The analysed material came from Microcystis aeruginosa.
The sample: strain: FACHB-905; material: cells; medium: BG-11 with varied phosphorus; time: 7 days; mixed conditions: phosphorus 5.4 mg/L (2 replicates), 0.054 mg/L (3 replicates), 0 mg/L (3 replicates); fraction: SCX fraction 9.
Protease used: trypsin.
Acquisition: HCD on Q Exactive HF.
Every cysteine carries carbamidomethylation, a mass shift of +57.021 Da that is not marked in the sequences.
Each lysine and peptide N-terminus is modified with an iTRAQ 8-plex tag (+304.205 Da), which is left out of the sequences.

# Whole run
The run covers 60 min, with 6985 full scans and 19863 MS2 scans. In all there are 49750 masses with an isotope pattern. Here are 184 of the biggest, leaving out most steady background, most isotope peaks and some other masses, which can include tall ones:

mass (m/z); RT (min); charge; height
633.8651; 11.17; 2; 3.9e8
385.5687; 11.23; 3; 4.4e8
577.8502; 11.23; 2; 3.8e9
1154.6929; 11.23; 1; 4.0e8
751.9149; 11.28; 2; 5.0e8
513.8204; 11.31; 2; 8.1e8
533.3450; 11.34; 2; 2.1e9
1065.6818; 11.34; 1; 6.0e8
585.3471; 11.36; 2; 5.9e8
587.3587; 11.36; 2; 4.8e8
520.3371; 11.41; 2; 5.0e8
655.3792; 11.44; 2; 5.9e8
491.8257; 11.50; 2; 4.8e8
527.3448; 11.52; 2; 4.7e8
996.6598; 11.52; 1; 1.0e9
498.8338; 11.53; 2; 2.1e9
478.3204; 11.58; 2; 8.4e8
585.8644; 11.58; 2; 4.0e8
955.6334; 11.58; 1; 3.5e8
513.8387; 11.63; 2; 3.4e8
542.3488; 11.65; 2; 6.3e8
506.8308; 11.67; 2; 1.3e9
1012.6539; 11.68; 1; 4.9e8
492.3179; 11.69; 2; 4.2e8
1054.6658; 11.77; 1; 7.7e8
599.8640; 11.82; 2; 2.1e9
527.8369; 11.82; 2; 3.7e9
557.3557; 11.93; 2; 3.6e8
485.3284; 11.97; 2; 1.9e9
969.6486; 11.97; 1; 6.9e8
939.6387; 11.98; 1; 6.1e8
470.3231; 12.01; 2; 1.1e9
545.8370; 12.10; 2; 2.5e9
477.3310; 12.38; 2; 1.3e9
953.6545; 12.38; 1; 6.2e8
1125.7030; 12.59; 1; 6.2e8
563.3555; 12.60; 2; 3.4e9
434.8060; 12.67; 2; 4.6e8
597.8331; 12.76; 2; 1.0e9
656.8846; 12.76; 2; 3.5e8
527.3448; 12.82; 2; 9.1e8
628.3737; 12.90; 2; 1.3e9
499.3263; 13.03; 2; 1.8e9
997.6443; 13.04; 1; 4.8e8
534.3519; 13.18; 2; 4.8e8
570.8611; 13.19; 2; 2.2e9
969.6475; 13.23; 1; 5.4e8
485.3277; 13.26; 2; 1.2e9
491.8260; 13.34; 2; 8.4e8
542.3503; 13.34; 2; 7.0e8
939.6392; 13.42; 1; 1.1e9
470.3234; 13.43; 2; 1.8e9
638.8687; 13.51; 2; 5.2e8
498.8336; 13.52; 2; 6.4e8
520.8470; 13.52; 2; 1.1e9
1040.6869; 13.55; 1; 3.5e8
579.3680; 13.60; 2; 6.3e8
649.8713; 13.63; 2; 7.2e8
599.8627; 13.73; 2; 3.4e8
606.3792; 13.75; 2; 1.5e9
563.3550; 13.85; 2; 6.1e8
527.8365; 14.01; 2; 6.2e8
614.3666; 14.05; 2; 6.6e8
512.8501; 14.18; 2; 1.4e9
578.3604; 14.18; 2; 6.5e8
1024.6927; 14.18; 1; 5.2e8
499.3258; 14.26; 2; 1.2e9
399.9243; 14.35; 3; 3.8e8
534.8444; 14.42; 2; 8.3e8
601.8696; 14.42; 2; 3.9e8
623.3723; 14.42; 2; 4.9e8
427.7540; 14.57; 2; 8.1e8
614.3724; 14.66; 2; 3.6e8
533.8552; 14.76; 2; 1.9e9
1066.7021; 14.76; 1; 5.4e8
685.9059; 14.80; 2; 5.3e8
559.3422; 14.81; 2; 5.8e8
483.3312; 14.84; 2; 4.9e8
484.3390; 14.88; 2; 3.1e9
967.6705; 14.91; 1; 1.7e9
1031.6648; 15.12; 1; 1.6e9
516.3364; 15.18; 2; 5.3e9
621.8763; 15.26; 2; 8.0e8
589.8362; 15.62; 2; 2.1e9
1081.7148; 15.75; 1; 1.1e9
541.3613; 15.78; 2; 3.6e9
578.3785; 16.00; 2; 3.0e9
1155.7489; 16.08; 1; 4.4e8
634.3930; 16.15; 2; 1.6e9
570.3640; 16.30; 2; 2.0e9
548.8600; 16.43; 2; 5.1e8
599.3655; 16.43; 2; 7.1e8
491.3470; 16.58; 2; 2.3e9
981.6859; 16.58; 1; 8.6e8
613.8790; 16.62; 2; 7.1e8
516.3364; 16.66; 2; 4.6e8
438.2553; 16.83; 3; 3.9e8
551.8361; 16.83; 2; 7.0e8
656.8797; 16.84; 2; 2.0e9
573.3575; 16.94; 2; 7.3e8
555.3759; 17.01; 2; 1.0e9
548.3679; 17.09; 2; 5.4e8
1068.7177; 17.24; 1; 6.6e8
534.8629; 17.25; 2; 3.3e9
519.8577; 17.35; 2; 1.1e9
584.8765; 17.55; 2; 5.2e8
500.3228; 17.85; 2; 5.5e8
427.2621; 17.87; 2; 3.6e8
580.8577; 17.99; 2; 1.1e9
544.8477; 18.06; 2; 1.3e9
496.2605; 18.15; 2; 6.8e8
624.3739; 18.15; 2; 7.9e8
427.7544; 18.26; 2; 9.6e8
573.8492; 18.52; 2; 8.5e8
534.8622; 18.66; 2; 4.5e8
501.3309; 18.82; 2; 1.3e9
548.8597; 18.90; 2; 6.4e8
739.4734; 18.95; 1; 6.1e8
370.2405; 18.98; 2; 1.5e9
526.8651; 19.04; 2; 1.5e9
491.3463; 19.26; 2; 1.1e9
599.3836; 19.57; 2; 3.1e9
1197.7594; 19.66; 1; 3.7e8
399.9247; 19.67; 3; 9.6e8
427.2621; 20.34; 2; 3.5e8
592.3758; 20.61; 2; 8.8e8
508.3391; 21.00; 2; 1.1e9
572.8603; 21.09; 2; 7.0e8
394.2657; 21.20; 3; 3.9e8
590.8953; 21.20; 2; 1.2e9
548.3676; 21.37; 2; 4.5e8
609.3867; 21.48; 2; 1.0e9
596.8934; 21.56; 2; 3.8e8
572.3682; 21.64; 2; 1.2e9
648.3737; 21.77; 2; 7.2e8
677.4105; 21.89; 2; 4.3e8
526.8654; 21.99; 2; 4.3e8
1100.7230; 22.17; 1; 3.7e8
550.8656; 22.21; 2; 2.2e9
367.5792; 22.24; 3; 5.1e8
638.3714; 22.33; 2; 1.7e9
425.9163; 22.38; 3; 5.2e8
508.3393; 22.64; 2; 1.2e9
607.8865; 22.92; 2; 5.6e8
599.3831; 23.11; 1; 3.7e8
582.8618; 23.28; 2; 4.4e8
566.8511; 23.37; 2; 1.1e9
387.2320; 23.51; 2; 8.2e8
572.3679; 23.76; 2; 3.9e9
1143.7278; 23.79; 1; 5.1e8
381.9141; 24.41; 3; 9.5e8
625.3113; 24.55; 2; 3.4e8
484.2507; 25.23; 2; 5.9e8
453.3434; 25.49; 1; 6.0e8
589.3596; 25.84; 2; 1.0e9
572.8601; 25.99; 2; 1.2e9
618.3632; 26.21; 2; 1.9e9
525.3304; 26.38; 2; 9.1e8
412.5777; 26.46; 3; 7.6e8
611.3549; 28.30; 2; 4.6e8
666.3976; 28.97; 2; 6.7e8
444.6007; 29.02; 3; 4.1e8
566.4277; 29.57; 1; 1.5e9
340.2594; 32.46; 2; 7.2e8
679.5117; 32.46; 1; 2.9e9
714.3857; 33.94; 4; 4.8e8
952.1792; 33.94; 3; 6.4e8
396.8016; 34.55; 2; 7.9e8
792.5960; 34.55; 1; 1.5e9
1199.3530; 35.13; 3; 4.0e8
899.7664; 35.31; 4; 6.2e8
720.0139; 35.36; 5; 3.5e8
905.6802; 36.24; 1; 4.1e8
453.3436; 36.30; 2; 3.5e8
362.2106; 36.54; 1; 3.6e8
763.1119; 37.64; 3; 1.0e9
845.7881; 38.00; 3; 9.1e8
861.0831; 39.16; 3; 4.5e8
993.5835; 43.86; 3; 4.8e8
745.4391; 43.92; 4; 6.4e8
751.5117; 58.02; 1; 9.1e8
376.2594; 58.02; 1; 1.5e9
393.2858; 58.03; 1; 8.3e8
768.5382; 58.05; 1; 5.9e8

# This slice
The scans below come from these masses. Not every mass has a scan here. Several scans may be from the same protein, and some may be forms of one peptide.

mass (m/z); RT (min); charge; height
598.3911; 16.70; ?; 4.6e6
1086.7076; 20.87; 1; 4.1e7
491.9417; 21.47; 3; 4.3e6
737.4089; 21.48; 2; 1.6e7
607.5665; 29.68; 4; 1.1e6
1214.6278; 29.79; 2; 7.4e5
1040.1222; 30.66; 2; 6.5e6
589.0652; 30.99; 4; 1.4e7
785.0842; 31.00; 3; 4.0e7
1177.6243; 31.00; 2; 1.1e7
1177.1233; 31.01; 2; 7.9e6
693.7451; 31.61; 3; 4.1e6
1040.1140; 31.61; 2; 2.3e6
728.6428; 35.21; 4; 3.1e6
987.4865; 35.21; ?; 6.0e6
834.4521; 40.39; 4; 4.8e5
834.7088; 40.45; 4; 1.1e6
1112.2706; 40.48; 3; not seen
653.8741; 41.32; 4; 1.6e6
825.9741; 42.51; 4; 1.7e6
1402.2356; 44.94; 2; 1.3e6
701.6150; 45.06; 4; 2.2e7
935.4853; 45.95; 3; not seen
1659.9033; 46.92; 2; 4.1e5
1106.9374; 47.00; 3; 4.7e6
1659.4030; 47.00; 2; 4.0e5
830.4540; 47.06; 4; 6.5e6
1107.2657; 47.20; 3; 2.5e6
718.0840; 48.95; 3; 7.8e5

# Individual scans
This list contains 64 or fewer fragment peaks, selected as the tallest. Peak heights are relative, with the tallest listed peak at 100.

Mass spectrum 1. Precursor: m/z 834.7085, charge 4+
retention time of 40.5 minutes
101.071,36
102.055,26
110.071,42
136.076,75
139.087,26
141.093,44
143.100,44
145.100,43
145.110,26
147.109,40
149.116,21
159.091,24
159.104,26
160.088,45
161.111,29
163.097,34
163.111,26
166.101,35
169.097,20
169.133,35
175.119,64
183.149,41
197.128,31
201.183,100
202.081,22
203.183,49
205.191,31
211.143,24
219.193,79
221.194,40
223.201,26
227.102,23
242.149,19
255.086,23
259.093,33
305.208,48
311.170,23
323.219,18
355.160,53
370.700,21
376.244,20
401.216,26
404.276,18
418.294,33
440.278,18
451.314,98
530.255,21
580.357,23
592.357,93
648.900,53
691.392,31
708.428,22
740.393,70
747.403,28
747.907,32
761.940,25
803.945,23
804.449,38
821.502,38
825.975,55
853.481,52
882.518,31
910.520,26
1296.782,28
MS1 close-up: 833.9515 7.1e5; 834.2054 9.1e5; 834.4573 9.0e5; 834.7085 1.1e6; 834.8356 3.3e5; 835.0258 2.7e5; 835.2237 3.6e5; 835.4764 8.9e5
Match: YYVTKDDLVIM[+15.9949]ASEAGVLPIEPER picked at isotope +3 - leaning
Protein: NADH-dependent glutamate synthase large subunit (gltB, B0JQB9), if the peptide is right
Peak assignments:
* 175.119 = y1
* 401.216 = y3
* 530.255 = y4
* 740.393 = y6
* 370.700 = y6^2
* 853.481 = y7
* 747.403 = b7^2
* 803.945 = b8^2
* 440.278 = a1
* 102.055 = Imm-E
* 136.076 = Imm-Y
* 747.907 = b7^2 isotope
* 804.449 = b8^2 isotope

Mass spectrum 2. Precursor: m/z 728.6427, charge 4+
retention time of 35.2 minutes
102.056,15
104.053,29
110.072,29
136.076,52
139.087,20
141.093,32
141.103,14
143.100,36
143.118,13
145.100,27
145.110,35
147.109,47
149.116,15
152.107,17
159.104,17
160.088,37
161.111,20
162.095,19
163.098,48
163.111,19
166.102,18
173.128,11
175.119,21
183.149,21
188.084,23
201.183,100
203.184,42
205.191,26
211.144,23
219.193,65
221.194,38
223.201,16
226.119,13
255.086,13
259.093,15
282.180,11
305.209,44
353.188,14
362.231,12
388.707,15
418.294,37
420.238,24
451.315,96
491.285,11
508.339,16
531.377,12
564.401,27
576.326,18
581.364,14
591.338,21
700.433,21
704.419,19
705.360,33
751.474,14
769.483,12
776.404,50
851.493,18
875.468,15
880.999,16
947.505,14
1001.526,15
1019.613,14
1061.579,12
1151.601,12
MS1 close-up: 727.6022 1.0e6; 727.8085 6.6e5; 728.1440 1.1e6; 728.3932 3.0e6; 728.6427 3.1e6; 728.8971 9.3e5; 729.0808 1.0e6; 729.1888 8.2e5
Match: DGVEAVGSMGSDTPLAVLSDRPK picked at isotope +2 - fairly confident
Protein: NADH-dependent glutamate synthase large subunit (gltB, B0JQB9)
Peak assignments:
* 451.315 = y1
* 1019.613 = y6
* 700.433 = y10^2
* 420.238 = b1
* 576.326 = b3
* 705.360 = b4
* 776.404 = b5
* 875.468 = b6
* 1001.526 = b8-H2O
* 102.056 = Imm-E
* 104.053 = Imm-M
* 305.209 = cleaved tag

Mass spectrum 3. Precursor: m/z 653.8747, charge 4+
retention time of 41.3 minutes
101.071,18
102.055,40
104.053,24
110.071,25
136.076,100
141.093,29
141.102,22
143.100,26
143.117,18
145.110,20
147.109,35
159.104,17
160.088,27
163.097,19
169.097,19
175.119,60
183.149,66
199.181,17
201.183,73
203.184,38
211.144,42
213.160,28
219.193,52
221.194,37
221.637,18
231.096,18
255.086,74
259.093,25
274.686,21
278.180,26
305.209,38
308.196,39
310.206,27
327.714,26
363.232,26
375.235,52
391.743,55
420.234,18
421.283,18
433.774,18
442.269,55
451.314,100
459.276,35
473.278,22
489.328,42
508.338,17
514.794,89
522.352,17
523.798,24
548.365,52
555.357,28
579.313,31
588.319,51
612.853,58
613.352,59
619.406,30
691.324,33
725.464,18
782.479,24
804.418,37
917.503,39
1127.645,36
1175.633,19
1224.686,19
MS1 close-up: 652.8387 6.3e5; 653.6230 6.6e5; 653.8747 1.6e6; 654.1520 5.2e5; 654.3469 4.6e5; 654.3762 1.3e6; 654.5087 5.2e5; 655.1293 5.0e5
Match: HIVAGYTEVLPPILINSDSLR picked at isotope +1 - confident
Protein: Serine--tRNA ligase (serS, B0JTT9)
Peak assignments:
* 175.119 = y1
* 375.235 = y3
* 691.324 = y6
* 804.418 = y7
* 917.503 = y8
* 1127.645 = y10
* 1224.686 = y11
* 612.853 = y11^2
* 442.269 = b1
* 221.637 = b1^2
* 555.357 = b2
* 278.180 = b2^2
* 327.714 = b3^2
* 725.464 = b4
* 363.232 = b4^2
* 782.479 = b5
* 391.743 = b5^2
* 473.278 = b6^2
* 523.798 = b7^2
* 1175.633 = b8
* 588.319 = b8^2
* 514.794 = b7-H2O^2
* 579.313 = b8-H2O^2
* 183.149 = internal LP-CO
* 211.144 = internal LP
* 213.160 = internal IV
* 231.096 = internal TE
* 308.196 = internal LPP
* 102.055 = Imm-E
* 110.071 = Imm-H
* 136.076 = Imm-Y
* 305.209 = cleaved tag
* 613.352 = y11^2 isotope

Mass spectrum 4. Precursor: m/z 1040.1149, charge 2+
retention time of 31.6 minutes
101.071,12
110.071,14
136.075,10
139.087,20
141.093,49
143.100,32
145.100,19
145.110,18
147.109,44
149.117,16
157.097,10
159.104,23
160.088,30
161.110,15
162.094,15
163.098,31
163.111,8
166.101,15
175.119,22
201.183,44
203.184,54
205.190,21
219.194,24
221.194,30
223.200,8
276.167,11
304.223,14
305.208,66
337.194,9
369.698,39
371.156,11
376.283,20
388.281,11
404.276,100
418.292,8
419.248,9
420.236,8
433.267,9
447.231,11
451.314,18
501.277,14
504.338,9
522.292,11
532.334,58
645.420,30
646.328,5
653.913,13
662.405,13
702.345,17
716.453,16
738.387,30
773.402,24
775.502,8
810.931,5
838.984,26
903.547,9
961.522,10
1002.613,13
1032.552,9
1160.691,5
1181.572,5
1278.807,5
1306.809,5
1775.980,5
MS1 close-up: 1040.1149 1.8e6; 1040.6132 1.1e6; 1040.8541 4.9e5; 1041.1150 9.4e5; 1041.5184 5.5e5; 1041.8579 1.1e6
Match: VQLATGKPGTN[+0.9840]TGLL - tentative
Protein: Phycobilisome 7.8 kDa linker polypeptide, allophycocyanin-associated, core (apcC, B0JRU6), if the peptide is right
Peak assignments:
* 773.402 = y8
* 404.276 = b1
* 532.334 = b2
* 645.420 = b3
* 716.453 = b4
* 1306.809 = b7
* 653.913 = b7^2
* 838.984 = b11^2
* 376.283 = a1
* 504.338 = a2
* 662.405 = internal ATGK
* 101.071 = Imm-Q
* 305.208 = cleaved tag

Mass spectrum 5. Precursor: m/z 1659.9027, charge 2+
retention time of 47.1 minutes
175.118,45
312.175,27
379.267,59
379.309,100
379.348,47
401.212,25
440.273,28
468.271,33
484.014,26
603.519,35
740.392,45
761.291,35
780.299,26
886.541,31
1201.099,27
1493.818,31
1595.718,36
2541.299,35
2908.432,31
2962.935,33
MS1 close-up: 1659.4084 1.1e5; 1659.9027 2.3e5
Match: YYVTKDDLVIMASEAGVLPIEPER picked at isotope +2 - tentative
Protein: NADH-dependent glutamate synthase large subunit (gltB, B0JQB9), if the peptide is right
Peak assignments:
* 175.118 = y1
* 401.212 = y3
* 740.392 = y6
* 468.271 = b1
* 1493.818 = b7
* 440.273 = a1

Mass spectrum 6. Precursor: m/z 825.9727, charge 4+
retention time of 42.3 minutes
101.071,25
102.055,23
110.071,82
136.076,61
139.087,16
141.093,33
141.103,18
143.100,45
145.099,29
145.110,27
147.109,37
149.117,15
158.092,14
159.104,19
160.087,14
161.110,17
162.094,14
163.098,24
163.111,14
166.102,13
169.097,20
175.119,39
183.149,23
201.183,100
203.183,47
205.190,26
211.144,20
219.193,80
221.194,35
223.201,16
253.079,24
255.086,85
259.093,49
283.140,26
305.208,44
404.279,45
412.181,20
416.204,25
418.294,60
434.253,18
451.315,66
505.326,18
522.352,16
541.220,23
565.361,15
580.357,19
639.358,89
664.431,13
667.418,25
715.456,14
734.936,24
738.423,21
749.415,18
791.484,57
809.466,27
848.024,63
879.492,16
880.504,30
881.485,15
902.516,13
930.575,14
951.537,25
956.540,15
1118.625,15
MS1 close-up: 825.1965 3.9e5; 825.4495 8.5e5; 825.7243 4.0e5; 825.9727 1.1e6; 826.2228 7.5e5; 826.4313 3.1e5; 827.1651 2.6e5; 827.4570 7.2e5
Match: VWIFKGEIIPGQEEIAAAVPAQAPR picked at isotope +2 - tentative or VWIFKGEIIPGQ[+0.9840]EEIAAAVPAQAPR picked at isotope +1 - doubtful
Protein: Small ribosomal subunit protein uS3 (rpsC, B0JHZ7)
Peak assignments (first sequence):
* 175.119 = y1
* 639.358 = y6
* 738.423 = y7
* 809.466 = y8
* 880.504 = y9
* 951.537 = y10
* 404.279 = b1
* 734.936 = b7^2
* 791.484 = b8^2
* 848.024 = b9^2
* 158.092 = y1-NH3
* 283.140 = internal PGQ
* 412.181 = internal PGQE
* 101.071 = Imm-Q
* 102.055 = Imm-E

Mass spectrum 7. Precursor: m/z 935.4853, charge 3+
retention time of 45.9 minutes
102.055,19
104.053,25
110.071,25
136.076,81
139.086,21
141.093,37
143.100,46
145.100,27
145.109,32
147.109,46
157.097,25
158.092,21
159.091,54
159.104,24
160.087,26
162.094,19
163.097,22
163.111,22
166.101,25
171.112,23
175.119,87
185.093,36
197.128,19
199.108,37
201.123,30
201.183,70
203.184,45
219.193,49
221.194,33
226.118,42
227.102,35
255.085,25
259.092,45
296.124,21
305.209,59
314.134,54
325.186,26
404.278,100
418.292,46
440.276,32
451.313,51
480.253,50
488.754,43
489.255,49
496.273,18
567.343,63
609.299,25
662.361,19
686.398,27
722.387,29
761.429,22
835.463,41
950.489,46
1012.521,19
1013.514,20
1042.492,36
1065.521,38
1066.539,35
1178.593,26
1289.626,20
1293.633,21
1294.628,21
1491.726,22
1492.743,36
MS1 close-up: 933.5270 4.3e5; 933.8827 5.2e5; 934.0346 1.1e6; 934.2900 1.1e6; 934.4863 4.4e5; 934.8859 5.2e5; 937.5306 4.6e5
Match: VYTTENVLSPTDLDDLIEAAYR picked at isotope +2 - fairly confident
Protein: Phycobilisome rod-core linker polypeptide (cpcG, B0JVR3)
Peak assignments:
* 175.119 = y1
* 480.253 = y4
* 609.299 = y5
* 722.387 = y6
* 835.463 = y7
* 950.489 = y8
* 1065.521 = y9
* 1178.593 = y10
* 1293.633 = y11
* 1491.726 = y13
* 404.278 = b1
* 567.343 = b2
* 1012.521 = b6
* 158.092 = y1-NH3
* 296.124 = internal PTD-H2O
* 314.134 = internal PTD
* 102.055 = Imm-E
* 136.076 = Imm-Y
* 305.209 = cleaved tag
* 1294.628 = y11 isotope

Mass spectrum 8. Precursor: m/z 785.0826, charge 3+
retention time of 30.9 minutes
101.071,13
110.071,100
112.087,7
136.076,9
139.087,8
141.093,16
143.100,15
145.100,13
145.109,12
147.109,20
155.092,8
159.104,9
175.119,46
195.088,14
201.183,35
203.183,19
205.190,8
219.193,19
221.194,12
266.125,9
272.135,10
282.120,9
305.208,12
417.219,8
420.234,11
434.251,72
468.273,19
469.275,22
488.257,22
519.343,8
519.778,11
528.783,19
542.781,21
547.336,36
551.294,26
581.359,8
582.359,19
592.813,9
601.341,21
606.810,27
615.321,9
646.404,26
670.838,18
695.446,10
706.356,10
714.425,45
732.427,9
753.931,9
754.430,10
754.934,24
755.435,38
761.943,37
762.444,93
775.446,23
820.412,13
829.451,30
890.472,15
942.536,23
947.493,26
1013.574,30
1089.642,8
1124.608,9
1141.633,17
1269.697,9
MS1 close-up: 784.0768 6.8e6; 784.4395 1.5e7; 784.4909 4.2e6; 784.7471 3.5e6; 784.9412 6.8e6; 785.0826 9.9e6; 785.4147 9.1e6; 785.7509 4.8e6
Match: EIVEN[+0.9840]GHQQALDILAQNR - confident
Protein: ATP-dependent zinc metalloprotease FtsH (ftsH, B0JL29)
Peak assignments:
* 175.119 = y1
* 417.219 = y3
* 488.257 = y4
* 601.341 = y5
* 714.425 = y6
* 829.451 = y7
* 942.536 = y8
* 1013.574 = y9
* 1141.633 = y10
* 1269.697 = y11
* 434.251 = b1
* 547.336 = b2
* 646.404 = b3
* 775.446 = b4
* 890.472 = b5
* 947.493 = b6
* 542.781 = b7^2
* 606.810 = b8^2
* 670.838 = b9^2
* 706.356 = b10^2
* 820.412 = b12^2
* 272.135 = y2-NH3
* 1124.608 = y10-NH3
* 519.343 = a2
* 195.088 = internal GH
* 266.125 = internal HQ
* 101.071 = Imm-Q
* 110.071 = Imm-H
* 112.087 = Imm-R-NH3

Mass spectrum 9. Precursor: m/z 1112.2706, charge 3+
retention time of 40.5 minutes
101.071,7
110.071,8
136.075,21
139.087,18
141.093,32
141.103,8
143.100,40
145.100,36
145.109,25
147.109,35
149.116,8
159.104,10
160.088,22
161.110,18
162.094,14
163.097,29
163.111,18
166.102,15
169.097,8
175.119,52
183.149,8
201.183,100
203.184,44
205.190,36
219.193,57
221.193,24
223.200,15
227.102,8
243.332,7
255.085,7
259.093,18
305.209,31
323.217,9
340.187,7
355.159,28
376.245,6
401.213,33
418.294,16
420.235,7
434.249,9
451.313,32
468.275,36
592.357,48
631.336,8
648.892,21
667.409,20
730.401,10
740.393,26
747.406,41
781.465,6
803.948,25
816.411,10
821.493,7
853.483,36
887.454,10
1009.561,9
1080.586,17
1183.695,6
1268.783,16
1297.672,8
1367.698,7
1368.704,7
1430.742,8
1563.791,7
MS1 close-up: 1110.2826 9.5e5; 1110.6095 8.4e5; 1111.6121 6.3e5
Match: YYVTKDDLVIM[+15.9949]ASEAGVLPIEPER picked at isotope +2 - confident
Protein: NADH-dependent glutamate synthase large subunit (gltB, B0JQB9)
Peak assignments:
* 175.119 = y1
* 401.213 = y3
* 740.393 = y6
* 853.483 = y7
* 1009.561 = y9
* 1080.586 = y10
* 1367.698 = y13
* 468.275 = b1
* 631.336 = b2
* 730.401 = b3
* 747.406 = b7^2
* 803.948 = b8^2
* 340.187 = internal PIE
* 136.075 = Imm-Y
* 305.209 = cleaved tag
* 1368.704 = y13 isotope

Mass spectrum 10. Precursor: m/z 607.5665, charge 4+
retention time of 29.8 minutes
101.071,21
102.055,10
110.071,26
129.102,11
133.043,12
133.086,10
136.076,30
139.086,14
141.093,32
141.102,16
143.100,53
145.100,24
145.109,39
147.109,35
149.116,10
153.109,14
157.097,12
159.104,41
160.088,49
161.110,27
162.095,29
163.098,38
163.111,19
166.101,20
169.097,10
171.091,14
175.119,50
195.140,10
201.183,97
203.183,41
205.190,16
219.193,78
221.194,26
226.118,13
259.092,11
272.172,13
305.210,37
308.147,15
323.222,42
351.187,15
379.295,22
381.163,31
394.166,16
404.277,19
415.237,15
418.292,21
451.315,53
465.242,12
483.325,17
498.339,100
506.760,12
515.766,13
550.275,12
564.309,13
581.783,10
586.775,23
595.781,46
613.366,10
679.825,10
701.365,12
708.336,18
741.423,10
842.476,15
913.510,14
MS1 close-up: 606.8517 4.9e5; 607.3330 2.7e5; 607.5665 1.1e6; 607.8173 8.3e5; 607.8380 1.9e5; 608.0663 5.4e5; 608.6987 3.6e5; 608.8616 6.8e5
Match: VCHLN[+0.9840]TCPAGVATQDPLLR - confident
Protein: NADH-dependent glutamate synthase large subunit (gltB, B0JQB9)
Peak assignments:
* 175.119 = y1
* 498.339 = y4
* 613.366 = y5
* 741.423 = y6
* 842.476 = y7
* 913.510 = y8
* 404.277 = b1
* 564.309 = b2
* 701.365 = b3
* 351.187 = b3^2
* 465.242 = b5^2
* 515.766 = b6^2
* 595.781 = b7^2
* 679.825 = b9^2
* 708.336 = b10^2
* 506.760 = b6-H2O^2
* 586.775 = b7-H2O^2
* 226.118 = internal PAG
* 101.071 = Imm-Q
* 110.071 = Imm-H
* 133.043 = Imm-C(cam)
* 305.210 = cleaved tag

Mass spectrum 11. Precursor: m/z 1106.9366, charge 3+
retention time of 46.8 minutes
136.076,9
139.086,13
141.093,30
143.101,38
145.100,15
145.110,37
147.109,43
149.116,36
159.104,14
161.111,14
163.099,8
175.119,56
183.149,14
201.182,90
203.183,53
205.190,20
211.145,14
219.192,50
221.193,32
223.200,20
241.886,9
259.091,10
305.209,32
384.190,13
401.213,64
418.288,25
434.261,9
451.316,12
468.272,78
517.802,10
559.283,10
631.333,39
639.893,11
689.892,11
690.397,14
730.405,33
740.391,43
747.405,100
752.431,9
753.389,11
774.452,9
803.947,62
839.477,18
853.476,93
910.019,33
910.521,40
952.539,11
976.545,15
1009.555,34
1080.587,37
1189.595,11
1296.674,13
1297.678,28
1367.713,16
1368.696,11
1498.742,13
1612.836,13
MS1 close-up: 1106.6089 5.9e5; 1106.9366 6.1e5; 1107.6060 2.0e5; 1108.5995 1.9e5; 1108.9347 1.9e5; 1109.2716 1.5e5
Match: YYVTKDDLVIMASEAGVLPIEPER picked at isotope +2 - confident
Protein: NADH-dependent glutamate synthase large subunit (gltB, B0JQB9)
Peak assignments:
* 175.119 = y1
* 401.213 = y3
* 740.391 = y6
* 853.476 = y7
* 952.539 = y8
* 1009.555 = y9
* 1080.587 = y10
* 1296.674 = y12
* 1367.713 = y13
* 1498.742 = y14
* 468.272 = b1
* 631.333 = b2
* 730.405 = b3
* 689.892 = b6^2
* 747.405 = b7^2
* 803.947 = b8^2
* 910.019 = b10^2
* 384.190 = y3-NH3
* 183.149 = internal LP-CO
* 211.145 = internal LP
* 136.076 = Imm-Y
* 305.209 = cleaved tag
* 690.397 = b6^2 isotope
* 910.521 = b10^2 isotope
* 1297.678 = y12 isotope

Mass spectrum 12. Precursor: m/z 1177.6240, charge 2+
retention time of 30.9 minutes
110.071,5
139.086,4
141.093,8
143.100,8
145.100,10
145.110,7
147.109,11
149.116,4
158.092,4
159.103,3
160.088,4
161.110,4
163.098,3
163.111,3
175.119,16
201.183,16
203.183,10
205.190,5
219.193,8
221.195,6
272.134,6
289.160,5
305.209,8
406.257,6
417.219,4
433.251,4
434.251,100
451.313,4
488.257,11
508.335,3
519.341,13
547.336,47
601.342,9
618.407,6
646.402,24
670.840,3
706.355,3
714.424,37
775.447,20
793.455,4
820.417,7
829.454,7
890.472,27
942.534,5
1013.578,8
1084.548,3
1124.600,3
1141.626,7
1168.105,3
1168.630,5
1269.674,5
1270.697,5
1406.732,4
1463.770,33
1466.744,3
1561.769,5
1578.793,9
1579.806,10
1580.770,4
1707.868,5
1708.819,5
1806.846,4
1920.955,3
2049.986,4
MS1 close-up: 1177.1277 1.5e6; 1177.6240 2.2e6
Match: EIVEN[+0.9840]GHQQALDILAQNR picked at isotope +1 - fairly confident
Protein: ATP-dependent zinc metalloprotease FtsH (ftsH, B0JL29)
Peak assignments:
* 175.119 = y1
* 289.160 = y2
* 417.219 = y3
* 488.257 = y4
* 601.342 = y5
* 714.424 = y6
* 829.454 = y7
* 942.534 = y8
* 1013.578 = y9
* 1141.626 = y10
* 1269.674 = y11
* 1406.732 = y12
* 1463.770 = y13
* 1578.793 = y14
* 434.251 = b1
* 547.336 = b2
* 646.402 = b3
* 775.447 = b4
* 890.472 = b5
* 1084.548 = b7
* 670.840 = b9^2
* 706.355 = b10^2
* 820.417 = b12^2
* 158.092 = y1-NH3
* 272.134 = y2-NH3
* 1124.600 = y10-NH3
* 1561.769 = y14-NH3
* 406.257 = a1
* 519.341 = a2
* 618.407 = a3
* 1168.105 = precursor-H2O^2
* 110.071 = Imm-H
* 305.209 = cleaved tag
* 1579.806 = y14 isotope

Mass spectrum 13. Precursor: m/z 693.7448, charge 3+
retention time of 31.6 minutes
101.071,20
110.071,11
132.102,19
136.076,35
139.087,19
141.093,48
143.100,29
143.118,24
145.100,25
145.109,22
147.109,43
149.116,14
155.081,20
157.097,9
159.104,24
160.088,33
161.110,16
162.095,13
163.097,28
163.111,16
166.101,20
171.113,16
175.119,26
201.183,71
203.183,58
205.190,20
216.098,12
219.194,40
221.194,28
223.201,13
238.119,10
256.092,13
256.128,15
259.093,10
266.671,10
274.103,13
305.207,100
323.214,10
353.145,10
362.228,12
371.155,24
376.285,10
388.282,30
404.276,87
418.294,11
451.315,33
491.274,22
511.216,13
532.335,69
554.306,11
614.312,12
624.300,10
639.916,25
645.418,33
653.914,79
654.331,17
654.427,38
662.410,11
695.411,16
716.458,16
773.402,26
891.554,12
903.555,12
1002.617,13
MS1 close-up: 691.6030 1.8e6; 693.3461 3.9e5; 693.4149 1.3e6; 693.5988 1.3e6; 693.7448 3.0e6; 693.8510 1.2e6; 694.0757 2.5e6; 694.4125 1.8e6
Match: VQLATGKPGTN[+0.9840]TGLL - leaning
Protein: Phycobilisome 7.8 kDa linker polypeptide, allophycocyanin-associated, core (apcC, B0JRU6), if the peptide is right
Peak assignments:
* 132.102 = y1
* 773.402 = y8
* 404.276 = b1
* 532.335 = b2
* 645.418 = b3
* 716.458 = b4
* 653.914 = b7^2
* 376.285 = a1
* 238.119 = internal PGT-H2O
* 256.092 = internal GTN[+0.9840]-H2O
* 256.128 = internal PGT
* 274.103 = internal GTN[+0.9840]
* 371.155 = internal PGTN[+0.9840]
* 662.410 = internal ATGK
* 101.071 = Imm-Q

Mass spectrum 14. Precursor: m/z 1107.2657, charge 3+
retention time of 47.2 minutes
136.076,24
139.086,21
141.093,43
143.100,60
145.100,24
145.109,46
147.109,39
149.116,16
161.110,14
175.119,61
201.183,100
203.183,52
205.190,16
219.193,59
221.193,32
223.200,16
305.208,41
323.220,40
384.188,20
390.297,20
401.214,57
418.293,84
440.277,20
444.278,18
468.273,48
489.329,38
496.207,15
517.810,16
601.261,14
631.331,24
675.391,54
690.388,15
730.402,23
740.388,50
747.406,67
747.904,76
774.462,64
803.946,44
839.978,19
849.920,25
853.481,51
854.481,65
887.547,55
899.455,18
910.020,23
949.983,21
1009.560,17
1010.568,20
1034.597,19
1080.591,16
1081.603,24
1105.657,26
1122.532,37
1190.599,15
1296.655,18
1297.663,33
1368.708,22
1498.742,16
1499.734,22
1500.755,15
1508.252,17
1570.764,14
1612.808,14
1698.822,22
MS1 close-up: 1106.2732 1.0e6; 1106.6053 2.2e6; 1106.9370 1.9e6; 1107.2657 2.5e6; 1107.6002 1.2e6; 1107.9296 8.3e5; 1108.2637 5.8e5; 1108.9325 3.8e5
Match: YYVTKDDLVIMASEAGVLPIEPER picked at isotope +3 - confident
Protein: NADH-dependent glutamate synthase large subunit (gltB, B0JQB9)
Peak assignments:
* 175.119 = y1
* 401.214 = y3
* 740.388 = y6
* 853.481 = y7
* 1009.560 = y9
* 1080.591 = y10
* 1296.655 = y12
* 1498.742 = y14
* 468.273 = b1
* 631.331 = b2
* 730.402 = b3
* 747.406 = b7^2
* 803.946 = b8^2
* 910.020 = b10^2
* 384.188 = y3-NH3
* 440.277 = a1
* 136.076 = Imm-Y
* 305.208 = cleaved tag
* 747.904 = b7^2 isotope
* 854.481 = y7 isotope
* 1010.568 = y9 isotope
* 1081.603 = y10 isotope
* 1297.663 = y12 isotope
* 1499.734 = y14 isotope

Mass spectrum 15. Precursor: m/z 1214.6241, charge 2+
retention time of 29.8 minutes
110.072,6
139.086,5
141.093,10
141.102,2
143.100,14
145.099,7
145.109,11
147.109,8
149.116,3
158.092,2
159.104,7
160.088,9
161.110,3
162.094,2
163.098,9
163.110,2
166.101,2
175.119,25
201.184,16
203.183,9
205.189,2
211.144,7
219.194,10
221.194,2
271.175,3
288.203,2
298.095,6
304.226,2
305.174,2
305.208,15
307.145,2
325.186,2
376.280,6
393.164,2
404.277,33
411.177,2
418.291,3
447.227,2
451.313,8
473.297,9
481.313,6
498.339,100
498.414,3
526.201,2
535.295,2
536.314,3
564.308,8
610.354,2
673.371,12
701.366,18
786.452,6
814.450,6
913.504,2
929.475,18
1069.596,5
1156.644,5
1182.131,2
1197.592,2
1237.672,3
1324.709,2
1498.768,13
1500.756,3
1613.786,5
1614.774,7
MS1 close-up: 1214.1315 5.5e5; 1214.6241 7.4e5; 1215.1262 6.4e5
Match: VCHLN[+0.9840]TCPAGVATQDPLLR picked at isotope +1 - fairly confident
Protein: NADH-dependent glutamate synthase large subunit (gltB, B0JQB9)
Peak assignments:
* 175.119 = y1
* 288.203 = y2
* 498.339 = y4
* 913.504 = y8
* 1069.596 = y10
* 535.295 = y10^2
* 1237.672 = y12
* 1498.768 = y14
* 1613.786 = y15
* 404.277 = b1
* 564.308 = b2
* 701.366 = b3
* 814.450 = b4
* 929.475 = b5
* 158.092 = y1-NH3
* 271.175 = y2-NH3
* 481.313 = y4-NH3
* 376.280 = a1
* 536.314 = a2
* 673.371 = a3
* 786.452 = a4
* 211.144 = internal PL
* 298.095 = internal CH
* 325.186 = internal PAGV
* 411.177 = internal CHL
* 526.201 = internal CHLN[+0.9840]
* 110.072 = Imm-H

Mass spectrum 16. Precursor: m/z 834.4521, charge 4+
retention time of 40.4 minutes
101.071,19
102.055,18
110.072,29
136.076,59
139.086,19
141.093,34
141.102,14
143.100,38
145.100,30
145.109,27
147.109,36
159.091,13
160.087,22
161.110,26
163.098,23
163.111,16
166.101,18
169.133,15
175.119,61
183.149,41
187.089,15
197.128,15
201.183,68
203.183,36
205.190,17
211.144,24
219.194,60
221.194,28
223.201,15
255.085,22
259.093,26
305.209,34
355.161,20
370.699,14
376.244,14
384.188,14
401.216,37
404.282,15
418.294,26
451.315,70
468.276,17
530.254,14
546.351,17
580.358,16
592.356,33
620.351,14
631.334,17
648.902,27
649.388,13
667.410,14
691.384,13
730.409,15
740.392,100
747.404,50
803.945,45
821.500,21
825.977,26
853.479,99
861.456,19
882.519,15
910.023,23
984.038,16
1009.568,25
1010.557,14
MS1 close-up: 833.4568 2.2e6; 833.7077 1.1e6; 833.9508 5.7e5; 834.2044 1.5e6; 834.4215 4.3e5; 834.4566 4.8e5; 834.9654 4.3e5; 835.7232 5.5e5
Match: YYVTKDDLVIM[+15.9949]ASEAGVLPIEPER picked at isotope +2 - confident
Protein: NADH-dependent glutamate synthase large subunit (gltB, B0JQB9)
Peak assignments:
* 175.119 = y1
* 401.216 = y3
* 530.254 = y4
* 740.392 = y6
* 370.699 = y6^2
* 853.479 = y7
* 1009.568 = y9
* 468.276 = b1
* 631.334 = b2
* 730.409 = b3
* 747.404 = b7^2
* 803.945 = b8^2
* 910.023 = b10^2
* 384.188 = y3-NH3
* 1010.557 = b12-NH3^2
* 102.055 = Imm-E
* 136.076 = Imm-Y

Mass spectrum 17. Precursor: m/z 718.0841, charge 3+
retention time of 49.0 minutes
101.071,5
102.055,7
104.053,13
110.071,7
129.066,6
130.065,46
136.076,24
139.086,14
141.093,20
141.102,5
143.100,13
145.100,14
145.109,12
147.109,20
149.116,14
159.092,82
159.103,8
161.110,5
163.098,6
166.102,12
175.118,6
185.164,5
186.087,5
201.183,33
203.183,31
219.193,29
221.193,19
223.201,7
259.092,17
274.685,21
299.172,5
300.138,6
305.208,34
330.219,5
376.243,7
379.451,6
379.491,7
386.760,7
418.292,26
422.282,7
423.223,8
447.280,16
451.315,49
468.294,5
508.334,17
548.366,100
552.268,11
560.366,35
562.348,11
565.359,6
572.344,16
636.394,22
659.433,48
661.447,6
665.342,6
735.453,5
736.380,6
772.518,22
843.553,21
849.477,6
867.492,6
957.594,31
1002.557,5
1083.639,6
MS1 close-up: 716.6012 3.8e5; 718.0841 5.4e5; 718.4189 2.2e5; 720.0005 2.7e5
Match: AALVLANWSEMLPK picked at isotope +1 - confident
Protein: NADH-dependent glutamate synthase large subunit (gltB, B0JQB9)
Peak assignments:
* 451.315 = y1
* 548.366 = y2
* 274.685 = y2^2
* 661.447 = y3
* 376.243 = b1
* 447.280 = b2
* 560.366 = b3
* 659.433 = b4
* 772.518 = b5
* 843.553 = b6
* 957.594 = b7
* 186.087 = internal AN
* 102.055 = Imm-E
* 104.053 = Imm-M
* 159.092 = Imm-W
* 305.208 = cleaved tag

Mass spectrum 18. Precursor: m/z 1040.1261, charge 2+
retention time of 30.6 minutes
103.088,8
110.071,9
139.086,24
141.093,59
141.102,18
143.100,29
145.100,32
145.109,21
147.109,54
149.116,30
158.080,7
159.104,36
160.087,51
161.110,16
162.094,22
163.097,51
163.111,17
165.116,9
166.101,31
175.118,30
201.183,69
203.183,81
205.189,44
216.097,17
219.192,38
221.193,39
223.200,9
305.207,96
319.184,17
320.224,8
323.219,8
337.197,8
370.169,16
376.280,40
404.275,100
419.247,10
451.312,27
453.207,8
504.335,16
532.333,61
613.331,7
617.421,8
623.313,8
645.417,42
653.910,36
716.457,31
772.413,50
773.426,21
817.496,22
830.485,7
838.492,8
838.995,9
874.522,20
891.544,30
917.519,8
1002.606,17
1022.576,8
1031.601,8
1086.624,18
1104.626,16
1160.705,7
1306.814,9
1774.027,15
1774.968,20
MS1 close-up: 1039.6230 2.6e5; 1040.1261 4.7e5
Match: VQLATGKPGTNTGLL picked at isotope +1 - confident
Protein: Phycobilisome 7.8 kDa linker polypeptide, allophycocyanin-associated, core (apcC, B0JRU6)
Peak assignments:
* 772.413 = y8
* 404.275 = b1
* 532.333 = b2
* 645.417 = b3
* 716.457 = b4
* 817.496 = b5
* 874.522 = b6
* 1306.814 = b7
* 653.910 = b7^2
* 838.492 = b11^2
* 917.519 = b13^2
* 376.280 = a1
* 504.335 = a2
* 617.421 = a3
* 370.169 = internal PGTN
* 305.207 = cleaved tag
* 838.995 = b11^2 isotope

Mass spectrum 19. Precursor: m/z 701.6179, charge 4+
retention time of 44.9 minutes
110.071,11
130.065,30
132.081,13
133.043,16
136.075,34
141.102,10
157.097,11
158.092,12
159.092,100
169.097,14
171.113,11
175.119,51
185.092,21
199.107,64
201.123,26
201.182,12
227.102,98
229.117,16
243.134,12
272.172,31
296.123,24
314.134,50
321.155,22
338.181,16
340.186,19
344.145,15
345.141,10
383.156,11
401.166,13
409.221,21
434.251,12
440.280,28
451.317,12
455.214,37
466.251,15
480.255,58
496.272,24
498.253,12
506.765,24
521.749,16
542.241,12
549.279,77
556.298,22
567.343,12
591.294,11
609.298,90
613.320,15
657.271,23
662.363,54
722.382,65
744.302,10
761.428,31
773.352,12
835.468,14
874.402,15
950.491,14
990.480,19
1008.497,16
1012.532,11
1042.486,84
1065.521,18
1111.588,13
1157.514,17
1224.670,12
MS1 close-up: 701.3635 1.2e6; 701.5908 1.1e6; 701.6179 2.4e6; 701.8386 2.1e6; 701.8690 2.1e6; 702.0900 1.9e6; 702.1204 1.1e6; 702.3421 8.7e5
Match: VYTTENVLSPTDLDDLIEAAYR picked at isotope +1 - confident
Protein: Phycobilisome rod-core linker polypeptide (cpcG, B0JVR3)
Peak assignments:
* 175.119 = y1
* 338.181 = y2
* 409.221 = y3
* 480.255 = y4
* 609.298 = y5
* 722.382 = y6
* 835.468 = y7
* 950.491 = y8
* 1065.521 = y9
* 567.343 = b2
* 1012.532 = b6
* 1111.588 = b7
* 1224.670 = b8
* 158.092 = y1-NH3
* 321.155 = y2-NH3
* 591.294 = y5-H2O
* 1008.497 = y18-H2O^2
* 296.123 = internal PTD-H2O
* 314.134 = internal PTD
* 344.145 = internal DLD
* 345.141 = internal TEN
* 401.166 = internal SPTD
* 542.241 = internal PTDLD
* 657.271 = internal PTDLDD
* 136.075 = Imm-Y

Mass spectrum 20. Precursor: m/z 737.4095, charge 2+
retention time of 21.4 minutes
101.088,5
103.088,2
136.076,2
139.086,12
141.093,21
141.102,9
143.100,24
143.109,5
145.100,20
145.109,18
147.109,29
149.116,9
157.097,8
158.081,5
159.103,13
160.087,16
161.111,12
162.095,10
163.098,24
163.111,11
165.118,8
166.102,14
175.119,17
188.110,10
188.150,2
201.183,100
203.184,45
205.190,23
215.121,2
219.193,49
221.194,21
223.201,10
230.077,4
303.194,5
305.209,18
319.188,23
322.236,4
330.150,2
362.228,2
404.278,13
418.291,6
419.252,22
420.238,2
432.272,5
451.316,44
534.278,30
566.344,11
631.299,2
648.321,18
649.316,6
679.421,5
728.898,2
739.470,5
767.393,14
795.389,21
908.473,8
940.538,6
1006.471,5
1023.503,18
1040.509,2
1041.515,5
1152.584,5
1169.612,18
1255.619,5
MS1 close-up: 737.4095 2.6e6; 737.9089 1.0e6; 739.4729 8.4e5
Match: NDNFIDK - confident
Protein: Photosystem I assembly protein Ycf3 (ycf3, B0JVY3)
Peak assignments:
* 451.316 = y1
* 566.344 = y2
* 679.421 = y3
* 940.538 = y5
* 419.252 = b1
* 534.278 = b2
* 648.321 = b3
* 795.389 = b4
* 908.473 = b5
* 1023.503 = b6
* 631.299 = b3-NH3
* 1006.471 = b6-NH3
* 767.393 = a4
* 728.898 = precursor-NH3^2
* 305.209 = cleaved tag

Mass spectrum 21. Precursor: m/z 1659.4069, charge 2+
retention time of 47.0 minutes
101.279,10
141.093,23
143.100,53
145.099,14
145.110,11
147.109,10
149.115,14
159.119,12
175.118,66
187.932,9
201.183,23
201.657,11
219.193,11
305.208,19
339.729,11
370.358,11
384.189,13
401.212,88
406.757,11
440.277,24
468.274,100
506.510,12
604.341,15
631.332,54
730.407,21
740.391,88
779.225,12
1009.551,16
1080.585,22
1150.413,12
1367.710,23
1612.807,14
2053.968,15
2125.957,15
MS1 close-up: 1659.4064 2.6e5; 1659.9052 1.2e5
Match: YYVTKDDLVIMASEAGVLPIEPER picked at isotope +1 - fairly confident
Protein: NADH-dependent glutamate synthase large subunit (gltB, B0JQB9)
Peak assignments:
* 175.118 = y1
* 401.212 = y3
* 740.391 = y6
* 1009.551 = y9
* 1367.710 = y13
* 468.274 = b1
* 631.332 = b2
* 730.407 = b3
* 384.189 = y3-NH3
* 440.277 = a1
* 305.208 = cleaved tag

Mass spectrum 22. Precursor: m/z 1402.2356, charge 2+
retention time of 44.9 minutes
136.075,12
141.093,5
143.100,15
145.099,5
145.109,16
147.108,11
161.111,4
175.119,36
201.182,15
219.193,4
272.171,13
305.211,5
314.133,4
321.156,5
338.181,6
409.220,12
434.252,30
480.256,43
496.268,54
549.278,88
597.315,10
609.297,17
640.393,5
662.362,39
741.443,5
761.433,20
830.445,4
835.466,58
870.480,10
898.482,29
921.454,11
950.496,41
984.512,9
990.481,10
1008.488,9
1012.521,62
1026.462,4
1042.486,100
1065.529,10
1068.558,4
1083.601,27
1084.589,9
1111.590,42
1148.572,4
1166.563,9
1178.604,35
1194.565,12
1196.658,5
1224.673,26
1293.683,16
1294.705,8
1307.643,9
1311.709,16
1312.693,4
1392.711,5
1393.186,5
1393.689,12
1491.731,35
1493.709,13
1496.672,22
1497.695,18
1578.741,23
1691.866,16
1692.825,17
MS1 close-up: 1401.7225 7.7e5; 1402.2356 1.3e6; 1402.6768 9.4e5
Match: VYTTENVLSPTDLDDLIEAAYR picked at isotope +1 - fairly confident
Protein: Phycobilisome rod-core linker polypeptide (cpcG, B0JVR3)
Peak assignments:
* 175.119 = y1
* 338.181 = y2
* 409.220 = y3
* 480.256 = y4
* 609.297 = y5
* 835.466 = y7
* 950.496 = y8
* 1065.529 = y9
* 1178.604 = y10
* 1491.731 = y13
* 1691.866 = y15
* 898.482 = b5
* 1012.521 = b6
* 1111.590 = b7
* 1224.673 = b8
* 1311.709 = b9
* 321.156 = y2-NH3
* 1008.488 = y18-H2O^2
* 1293.683 = b9-H2O
* 640.393 = a3
* 870.480 = a5
* 1083.601 = a7
* 1392.711 = precursor-H2O^2
* 314.133 = internal PTD
* 136.075 = Imm-Y
* 305.211 = cleaved tag

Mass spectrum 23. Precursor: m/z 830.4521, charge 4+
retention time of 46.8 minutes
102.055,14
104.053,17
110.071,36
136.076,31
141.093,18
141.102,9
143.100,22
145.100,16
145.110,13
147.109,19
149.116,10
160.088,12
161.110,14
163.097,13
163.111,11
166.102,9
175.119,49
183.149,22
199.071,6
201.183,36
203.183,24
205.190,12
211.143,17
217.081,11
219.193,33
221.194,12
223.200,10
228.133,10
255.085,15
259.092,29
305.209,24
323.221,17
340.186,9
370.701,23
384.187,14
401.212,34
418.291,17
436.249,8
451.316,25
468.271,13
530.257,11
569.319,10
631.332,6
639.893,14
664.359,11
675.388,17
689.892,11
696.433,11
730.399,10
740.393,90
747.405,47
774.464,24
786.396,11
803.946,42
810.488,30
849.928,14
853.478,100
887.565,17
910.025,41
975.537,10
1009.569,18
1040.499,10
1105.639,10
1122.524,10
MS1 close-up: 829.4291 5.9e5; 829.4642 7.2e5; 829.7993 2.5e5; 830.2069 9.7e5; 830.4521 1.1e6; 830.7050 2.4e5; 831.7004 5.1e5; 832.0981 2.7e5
Match: YYVTKDDLVIMASEAGVLPIEPER picked at isotope +2 - confident
Protein: NADH-dependent glutamate synthase large subunit (gltB, B0JQB9)
Peak assignments:
* 175.119 = y1
* 401.212 = y3
* 530.257 = y4
* 740.393 = y6
* 370.701 = y6^2
* 853.478 = y7
* 1009.569 = y9
* 468.271 = b1
* 631.332 = b2
* 730.399 = b3
* 689.892 = b6^2
* 747.405 = b7^2
* 803.946 = b8^2
* 910.025 = b10^2
* 975.537 = b11^2
* 384.187 = y3-NH3
* 183.149 = internal LP-CO
* 199.071 = internal SE-H2O
* 211.143 = internal LP
* 217.081 = internal SE
* 228.133 = internal AGV
* 340.186 = internal PIE
* 102.055 = Imm-E
* 104.053 = Imm-M
* 136.076 = Imm-Y
* 305.209 = cleaved tag

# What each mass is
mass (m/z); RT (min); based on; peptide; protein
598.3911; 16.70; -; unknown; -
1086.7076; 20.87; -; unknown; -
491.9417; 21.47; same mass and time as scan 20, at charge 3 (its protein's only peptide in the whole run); NDNFIDK; ycf3 (rests on one peptide)
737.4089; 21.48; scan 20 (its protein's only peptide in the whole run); NDNFIDK; ycf3 (rests on one peptide)
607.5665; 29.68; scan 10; VCHLN[+0.9840]TCPAGVATQDPLLR; gltB
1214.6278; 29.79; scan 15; VCHLN[+0.9840]TCPAGVATQDPLLR picked at isotope +1; gltB
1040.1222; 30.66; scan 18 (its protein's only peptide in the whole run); VQLATGKPGTNTGLL picked at isotope +1; apcC (rests on one peptide)
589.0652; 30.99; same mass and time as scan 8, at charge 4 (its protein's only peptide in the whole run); EIVEN[+0.9840]GHQQALDILAQNR; ftsH (rests on one peptide)
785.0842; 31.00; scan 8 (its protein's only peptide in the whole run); EIVEN[+0.9840]GHQQALDILAQNR; ftsH (rests on one peptide)
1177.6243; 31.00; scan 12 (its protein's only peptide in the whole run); EIVEN[+0.9840]GHQQALDILAQNR picked at isotope +1; ftsH (rests on one peptide)
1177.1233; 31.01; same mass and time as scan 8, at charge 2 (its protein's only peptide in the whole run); EIVEN[+0.9840]GHQQALDILAQNR; ftsH (rests on one peptide)
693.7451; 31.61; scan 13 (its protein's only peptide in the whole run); VQLATGKPGTN[+0.9840]TGLL (uncertain); apcC, if the peptide is right (rests on one peptide)
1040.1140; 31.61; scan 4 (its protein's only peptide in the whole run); VQLATGKPGTN[+0.9840]TGLL (uncertain); apcC, if the peptide is right (rests on one peptide)
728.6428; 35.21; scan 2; DGVEAVGSMGSDTPLAVLSDRPK picked at isotope +2; gltB
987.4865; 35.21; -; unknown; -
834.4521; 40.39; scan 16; YYVTKDDLVIM[+15.9949]ASEAGVLPIEPER picked at isotope +2; gltB
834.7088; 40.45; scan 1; YYVTKDDLVIM[+15.9949]ASEAGVLPIEPER picked at isotope +3 (uncertain); gltB, if the peptide is right
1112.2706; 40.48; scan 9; YYVTKDDLVIM[+15.9949]ASEAGVLPIEPER picked at isotope +2; gltB
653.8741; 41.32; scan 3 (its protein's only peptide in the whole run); HIVAGYTEVLPPILINSDSLR picked at isotope +1; serS (rests on one peptide)
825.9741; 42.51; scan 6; VWIFKGEIIPGQEEIAAAVPAQAPR picked at isotope +2 (uncertain); rpsC
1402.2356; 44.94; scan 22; VYTTENVLSPTDLDDLIEAAYR picked at isotope +1; cpcG
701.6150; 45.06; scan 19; VYTTENVLSPTDLDDLIEAAYR picked at isotope +1; cpcG
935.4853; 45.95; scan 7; VYTTENVLSPTDLDDLIEAAYR picked at isotope +2; cpcG
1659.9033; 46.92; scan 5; YYVTKDDLVIMASEAGVLPIEPER picked at isotope +2 (uncertain); gltB, if the peptide is right
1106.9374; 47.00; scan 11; YYVTKDDLVIMASEAGVLPIEPER picked at isotope +2; gltB
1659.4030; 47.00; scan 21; YYVTKDDLVIMASEAGVLPIEPER picked at isotope +1; gltB
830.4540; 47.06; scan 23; YYVTKDDLVIMASEAGVLPIEPER picked at isotope +2; gltB
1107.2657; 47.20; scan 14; YYVTKDDLVIMASEAGVLPIEPER picked at isotope +3; gltB
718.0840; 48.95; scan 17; AALVLANWSEMLPK picked at isotope +1; gltB

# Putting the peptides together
- Scans 2, 9, 10, 11, 14, 15, 16, 17, 21 and 23: 4 peptides of NADH-dependent glutamate synthase large subunit (gltB, B0JQB9). These scans cover residues 376-399, 489-511, 1130-1148 and 1464-1477 of its 1524 residues. Scans 1 and 5 may belong here too.